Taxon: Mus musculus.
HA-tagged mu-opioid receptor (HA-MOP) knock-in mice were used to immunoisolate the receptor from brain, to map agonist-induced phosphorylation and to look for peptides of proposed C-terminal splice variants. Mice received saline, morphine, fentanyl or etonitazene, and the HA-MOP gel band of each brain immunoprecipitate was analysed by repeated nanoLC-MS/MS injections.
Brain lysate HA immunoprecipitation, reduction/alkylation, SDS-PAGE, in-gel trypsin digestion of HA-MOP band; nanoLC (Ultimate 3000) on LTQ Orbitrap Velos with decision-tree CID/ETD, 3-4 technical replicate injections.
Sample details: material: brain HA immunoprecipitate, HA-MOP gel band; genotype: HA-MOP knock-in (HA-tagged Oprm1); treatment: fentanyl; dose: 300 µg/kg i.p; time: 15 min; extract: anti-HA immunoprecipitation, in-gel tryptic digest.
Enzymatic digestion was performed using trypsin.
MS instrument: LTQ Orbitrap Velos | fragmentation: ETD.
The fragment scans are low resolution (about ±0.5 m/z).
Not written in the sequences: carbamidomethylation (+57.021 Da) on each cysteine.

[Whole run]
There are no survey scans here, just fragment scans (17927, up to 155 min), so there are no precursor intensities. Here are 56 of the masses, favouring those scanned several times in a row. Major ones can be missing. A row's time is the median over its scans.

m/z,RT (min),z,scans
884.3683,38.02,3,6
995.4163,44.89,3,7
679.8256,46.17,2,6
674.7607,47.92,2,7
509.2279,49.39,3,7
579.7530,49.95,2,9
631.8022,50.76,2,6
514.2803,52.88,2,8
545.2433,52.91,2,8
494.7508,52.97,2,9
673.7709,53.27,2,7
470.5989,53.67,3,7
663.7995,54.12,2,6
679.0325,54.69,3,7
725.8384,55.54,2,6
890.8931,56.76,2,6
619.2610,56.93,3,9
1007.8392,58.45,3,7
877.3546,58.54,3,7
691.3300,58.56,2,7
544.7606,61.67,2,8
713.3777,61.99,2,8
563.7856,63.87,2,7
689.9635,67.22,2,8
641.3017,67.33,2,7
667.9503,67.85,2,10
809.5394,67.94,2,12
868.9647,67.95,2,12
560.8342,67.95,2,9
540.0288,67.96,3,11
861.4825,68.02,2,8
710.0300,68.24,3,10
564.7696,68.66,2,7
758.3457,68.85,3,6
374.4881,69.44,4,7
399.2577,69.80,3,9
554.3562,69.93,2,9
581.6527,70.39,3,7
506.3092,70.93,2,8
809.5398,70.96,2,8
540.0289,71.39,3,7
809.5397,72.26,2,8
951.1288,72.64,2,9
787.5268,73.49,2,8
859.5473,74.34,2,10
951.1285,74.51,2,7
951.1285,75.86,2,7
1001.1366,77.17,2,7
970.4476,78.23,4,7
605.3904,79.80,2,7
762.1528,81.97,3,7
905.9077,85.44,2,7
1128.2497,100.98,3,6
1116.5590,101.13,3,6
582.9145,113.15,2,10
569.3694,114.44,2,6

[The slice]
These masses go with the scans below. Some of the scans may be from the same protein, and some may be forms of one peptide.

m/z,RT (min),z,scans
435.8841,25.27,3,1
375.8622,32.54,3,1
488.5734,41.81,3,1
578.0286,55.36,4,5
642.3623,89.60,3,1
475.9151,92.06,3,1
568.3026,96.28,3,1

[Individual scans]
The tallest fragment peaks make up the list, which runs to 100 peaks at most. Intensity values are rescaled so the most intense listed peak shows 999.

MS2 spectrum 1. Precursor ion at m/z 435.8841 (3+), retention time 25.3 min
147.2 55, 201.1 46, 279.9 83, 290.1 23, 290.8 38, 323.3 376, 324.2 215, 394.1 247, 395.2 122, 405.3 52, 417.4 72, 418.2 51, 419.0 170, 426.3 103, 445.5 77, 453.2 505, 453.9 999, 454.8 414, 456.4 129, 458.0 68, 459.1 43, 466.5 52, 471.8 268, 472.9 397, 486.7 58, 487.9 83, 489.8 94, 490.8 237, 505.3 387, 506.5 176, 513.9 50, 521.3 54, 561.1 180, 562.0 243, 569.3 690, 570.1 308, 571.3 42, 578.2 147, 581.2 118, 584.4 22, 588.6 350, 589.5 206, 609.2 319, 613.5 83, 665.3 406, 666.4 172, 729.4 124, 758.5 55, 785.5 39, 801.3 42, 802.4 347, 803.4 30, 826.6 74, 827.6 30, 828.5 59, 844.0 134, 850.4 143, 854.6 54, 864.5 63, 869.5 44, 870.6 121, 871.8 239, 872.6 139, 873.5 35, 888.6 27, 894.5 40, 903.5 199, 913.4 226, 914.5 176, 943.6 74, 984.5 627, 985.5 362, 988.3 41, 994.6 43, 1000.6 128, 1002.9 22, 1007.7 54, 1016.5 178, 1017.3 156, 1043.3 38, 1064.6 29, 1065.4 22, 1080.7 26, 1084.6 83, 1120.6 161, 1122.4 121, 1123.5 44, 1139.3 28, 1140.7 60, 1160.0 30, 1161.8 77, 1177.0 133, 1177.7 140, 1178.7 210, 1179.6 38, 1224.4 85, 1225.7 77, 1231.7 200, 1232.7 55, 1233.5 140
What each peak is:
505.3: z4
729.4: z6
913.4: z8
984.5: z9
323.3: c3
394.1: c4
578.2: c6
665.3: c7
802.4: c8
903.5: c9
1016.5: c10
588.6: c11(2+)
Interpretation: APHASPSHTLCK (0.99)
Source protein: SH2 domain-containing protein 3C (Sh2d3c, Q9QZS8)

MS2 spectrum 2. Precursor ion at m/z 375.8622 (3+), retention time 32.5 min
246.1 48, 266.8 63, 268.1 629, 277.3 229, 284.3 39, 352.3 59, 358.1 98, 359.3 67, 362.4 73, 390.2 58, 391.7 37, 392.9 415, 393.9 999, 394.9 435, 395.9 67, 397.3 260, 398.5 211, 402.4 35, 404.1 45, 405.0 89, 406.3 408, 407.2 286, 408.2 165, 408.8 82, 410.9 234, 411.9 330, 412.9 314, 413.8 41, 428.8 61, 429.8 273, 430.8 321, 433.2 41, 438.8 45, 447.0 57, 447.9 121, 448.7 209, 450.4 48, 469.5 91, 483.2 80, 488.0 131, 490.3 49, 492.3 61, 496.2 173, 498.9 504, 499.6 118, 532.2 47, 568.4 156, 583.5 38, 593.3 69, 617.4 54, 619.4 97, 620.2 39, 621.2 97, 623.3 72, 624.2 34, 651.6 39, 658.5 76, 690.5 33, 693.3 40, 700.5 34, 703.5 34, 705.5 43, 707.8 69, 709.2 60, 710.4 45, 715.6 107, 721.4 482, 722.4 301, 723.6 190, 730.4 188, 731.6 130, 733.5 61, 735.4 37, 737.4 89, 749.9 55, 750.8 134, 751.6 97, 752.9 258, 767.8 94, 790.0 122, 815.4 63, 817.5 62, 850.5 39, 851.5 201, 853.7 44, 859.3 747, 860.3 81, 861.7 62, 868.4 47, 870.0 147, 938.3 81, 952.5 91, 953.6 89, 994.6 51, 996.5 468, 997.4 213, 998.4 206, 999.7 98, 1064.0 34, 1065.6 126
What each peak is:
268.1: z2
397.3: z3
721.4: z6
850.5: z7
277.3: c2
406.3: c3
730.4: c6
859.3: c7
996.5: c8
498.9: c8(2+)
Interpretation: MKENPLEHK (0.99)
Source protein: Rho GTPase-activating protein 26 (Arhgap26, Q6ZQ82)

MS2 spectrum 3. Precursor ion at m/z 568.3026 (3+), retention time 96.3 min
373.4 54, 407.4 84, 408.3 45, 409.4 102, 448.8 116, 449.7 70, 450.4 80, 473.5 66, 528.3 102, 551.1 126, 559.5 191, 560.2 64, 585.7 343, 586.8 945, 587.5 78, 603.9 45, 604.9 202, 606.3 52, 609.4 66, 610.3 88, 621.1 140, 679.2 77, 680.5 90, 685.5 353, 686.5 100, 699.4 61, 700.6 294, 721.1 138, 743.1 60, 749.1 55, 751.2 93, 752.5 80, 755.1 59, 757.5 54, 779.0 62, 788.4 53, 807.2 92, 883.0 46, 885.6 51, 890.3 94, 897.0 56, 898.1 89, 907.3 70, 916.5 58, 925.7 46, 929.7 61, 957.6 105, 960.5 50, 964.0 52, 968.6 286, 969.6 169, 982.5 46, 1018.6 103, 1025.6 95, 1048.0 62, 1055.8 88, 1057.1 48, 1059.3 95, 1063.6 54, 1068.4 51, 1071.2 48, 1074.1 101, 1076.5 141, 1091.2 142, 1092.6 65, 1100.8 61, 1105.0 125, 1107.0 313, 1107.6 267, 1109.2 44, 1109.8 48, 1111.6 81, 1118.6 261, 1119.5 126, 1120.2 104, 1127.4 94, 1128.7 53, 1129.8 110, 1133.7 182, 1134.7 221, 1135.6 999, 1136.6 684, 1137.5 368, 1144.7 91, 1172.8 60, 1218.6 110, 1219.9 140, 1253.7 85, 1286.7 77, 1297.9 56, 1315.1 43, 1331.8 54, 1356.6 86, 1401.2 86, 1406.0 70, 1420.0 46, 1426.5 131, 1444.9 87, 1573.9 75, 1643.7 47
What each peak is:
373.4: z3
448.8: z8(2+)
1025.6: z9
1297.9: z12
407.4: c3
1133.7: c10
1331.8: c12
1444.9: c13
1573.9: c14
Interpretation: M(+15.99)IENASEVLITPLEK (0.90)
Source protein: Rho GTPase-activating protein 26 (Arhgap26, Q6ZQ82)

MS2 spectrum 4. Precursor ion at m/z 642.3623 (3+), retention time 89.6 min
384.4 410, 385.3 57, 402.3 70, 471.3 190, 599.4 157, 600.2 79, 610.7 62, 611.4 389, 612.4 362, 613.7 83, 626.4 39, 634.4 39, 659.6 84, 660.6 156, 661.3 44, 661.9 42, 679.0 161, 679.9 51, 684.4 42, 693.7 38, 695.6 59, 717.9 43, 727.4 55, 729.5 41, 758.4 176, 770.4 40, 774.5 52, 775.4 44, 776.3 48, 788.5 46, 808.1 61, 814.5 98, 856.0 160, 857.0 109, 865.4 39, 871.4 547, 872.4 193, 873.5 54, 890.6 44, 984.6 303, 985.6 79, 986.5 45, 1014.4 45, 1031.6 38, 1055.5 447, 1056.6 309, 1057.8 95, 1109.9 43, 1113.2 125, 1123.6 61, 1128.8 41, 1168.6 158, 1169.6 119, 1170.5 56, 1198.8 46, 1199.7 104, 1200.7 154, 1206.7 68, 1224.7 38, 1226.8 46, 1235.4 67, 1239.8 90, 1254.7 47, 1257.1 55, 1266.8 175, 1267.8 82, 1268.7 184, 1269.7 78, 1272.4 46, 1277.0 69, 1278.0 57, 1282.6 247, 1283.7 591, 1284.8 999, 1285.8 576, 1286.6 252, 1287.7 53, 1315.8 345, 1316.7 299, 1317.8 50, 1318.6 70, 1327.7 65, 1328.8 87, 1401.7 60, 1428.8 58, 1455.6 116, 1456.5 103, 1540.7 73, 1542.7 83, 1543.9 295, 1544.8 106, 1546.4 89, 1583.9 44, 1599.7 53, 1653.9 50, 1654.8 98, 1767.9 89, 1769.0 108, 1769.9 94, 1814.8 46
What each peak is:
611.4: z5
758.4: z6
984.6: z8
1199.7: z11
1327.7: z12
1542.7: z14
384.4: c3
471.3: c4
599.4: c5
727.4: c6
814.5: c7
1055.5: c10
1168.6: c11
1315.8: c12
1767.9: c16
871.4: c8 or z7
Interpretation: RPISQQSGAIIFQPINR (0.99)
Source protein: Breast cancer anti-estrogen resistance protein 3 homolog (Bcar3, Q9QZK2)

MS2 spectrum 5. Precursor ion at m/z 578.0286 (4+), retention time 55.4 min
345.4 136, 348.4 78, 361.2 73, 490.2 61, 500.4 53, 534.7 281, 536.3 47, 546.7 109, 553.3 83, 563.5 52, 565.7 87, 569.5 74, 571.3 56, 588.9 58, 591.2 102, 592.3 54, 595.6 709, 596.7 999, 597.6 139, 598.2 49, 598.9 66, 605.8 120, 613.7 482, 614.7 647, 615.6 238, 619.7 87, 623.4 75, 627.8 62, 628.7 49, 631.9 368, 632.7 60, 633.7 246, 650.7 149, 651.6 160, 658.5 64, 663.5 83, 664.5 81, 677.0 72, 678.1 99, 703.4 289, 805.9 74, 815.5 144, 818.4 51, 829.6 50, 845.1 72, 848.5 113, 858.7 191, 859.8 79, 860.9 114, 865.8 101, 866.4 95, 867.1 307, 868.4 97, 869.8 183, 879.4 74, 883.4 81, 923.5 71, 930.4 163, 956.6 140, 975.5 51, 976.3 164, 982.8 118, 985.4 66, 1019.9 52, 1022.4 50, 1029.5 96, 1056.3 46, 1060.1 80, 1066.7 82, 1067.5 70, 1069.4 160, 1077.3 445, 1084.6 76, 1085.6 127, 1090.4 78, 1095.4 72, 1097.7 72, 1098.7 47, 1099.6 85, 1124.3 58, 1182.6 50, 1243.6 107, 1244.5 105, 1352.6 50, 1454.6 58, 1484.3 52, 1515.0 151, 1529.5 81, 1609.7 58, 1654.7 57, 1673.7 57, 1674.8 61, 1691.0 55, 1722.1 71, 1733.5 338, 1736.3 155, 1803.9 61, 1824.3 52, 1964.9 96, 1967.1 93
What each peak is:
361.2: z3
490.2: z4
534.7: z10(2+)
591.2: z11(2+)
619.7: z12(2+)
1069.4: z20(2+)
815.5: c7
975.5: c8
565.7: c10(2+)
1243.6: c11
Interpretation: RSSEPQLCPGNTPKPPGESDR (0.90)
Source protein: SH2 domain-containing protein 3C (Sh2d3c, Q9QZS8)

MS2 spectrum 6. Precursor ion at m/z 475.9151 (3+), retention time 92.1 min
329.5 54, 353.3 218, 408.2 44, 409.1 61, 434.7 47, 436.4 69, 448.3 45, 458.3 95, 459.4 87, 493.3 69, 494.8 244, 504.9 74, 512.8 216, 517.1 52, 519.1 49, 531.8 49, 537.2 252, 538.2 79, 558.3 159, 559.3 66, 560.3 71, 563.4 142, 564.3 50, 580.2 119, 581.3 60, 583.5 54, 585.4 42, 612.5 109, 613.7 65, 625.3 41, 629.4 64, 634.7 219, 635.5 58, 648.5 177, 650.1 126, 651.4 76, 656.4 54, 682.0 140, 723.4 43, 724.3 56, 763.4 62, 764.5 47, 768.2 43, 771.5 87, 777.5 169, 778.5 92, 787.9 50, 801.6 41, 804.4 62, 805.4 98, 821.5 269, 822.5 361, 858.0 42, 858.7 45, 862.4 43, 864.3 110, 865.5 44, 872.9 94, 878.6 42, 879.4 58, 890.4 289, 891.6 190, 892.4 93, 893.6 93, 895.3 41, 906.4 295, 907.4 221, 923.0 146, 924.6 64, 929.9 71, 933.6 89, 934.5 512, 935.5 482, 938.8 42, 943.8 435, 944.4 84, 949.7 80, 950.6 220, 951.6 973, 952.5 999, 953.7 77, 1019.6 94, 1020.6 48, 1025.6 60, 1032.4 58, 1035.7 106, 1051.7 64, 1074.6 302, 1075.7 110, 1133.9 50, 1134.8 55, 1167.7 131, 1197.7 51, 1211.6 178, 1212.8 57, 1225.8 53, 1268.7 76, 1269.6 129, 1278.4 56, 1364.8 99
What each peak is:
353.3: z3
563.4: z5
777.5: z7
890.4: z8
1019.6: z9
612.5: z11(2+)
408.2: c3
537.2: c4
650.1: c5
763.4: c6
864.3: c7
1074.6: c9
1211.6: c10
1268.7: c11
Interpretation: WGM(+15.99)ELLTLPHGR (0.90)
Source protein: SH2 domain-containing protein 3C (Sh2d3c, Q9QZS8)

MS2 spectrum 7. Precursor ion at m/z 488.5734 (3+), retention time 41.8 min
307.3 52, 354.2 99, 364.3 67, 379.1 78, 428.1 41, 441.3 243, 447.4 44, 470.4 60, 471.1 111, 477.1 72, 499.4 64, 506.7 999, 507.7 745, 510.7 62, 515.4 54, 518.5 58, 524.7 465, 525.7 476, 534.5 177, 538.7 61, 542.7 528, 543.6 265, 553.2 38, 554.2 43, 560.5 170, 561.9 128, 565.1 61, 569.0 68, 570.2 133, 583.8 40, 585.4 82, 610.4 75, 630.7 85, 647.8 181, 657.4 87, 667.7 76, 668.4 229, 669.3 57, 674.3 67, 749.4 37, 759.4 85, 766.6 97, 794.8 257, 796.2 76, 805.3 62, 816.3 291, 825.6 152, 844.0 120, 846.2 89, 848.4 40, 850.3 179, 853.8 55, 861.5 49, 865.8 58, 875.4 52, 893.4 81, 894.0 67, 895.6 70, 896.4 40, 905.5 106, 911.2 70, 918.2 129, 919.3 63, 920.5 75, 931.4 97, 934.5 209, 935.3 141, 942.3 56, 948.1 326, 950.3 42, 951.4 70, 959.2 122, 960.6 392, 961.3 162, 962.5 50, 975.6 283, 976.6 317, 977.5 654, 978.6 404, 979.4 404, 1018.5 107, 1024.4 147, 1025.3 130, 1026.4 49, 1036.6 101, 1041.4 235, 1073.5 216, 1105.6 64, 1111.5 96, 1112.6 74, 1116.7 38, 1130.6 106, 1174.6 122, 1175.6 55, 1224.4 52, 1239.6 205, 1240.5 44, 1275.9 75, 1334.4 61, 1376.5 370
What each peak is:
895.6: z8
1024.4: z9
1111.5: z10
1239.6: z11
1376.5: z12
354.2: c3
441.3: c4
570.2: c5
657.4: c6
1174.6: c11
Interpretation: AHQSESHLPIGCK (0.90)
Source protein: Breast cancer anti-estrogen resistance protein 3 homolog (Bcar3, Q9QZK2)

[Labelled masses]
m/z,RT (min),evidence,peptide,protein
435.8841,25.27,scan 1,APHASPSHTLCK,Sh2d3c
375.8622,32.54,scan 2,MKENPLEHK,Arhgap26
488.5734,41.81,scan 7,AHQSESHLPIGCK,Bcar3
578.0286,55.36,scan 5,RSSEPQLCPGNTPKPPGESDR,Sh2d3c
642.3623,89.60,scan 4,RPISQQSGAIIFQPINR,Bcar3
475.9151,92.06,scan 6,WGM(+15.99)ELLTLPHGR,Sh2d3c
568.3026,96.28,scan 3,M(+15.99)IENASEVLITPLEK,Arhgap26

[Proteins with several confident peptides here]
- Scans 1, 5 and 6: 3 peptides of SH2 domain-containing protein 3C (Sh2d3c, Q9QZS8). These scans cover residues 440-472 and 613-624 of its 854 residues.
- Scans 2 and 3: 2 peptides of Rho GTPase-activating protein 26 (Arhgap26, Q6ZQ82). These scans cover residues 104-118 and 253-261 of its 814 residues.
- Scans 4 and 7: 2 peptides of Breast cancer anti-estrogen resistance protein 3 homolog (Bcar3, Q9QZK2). These scans cover residues 233-249 and 330-342 of its 820 residues.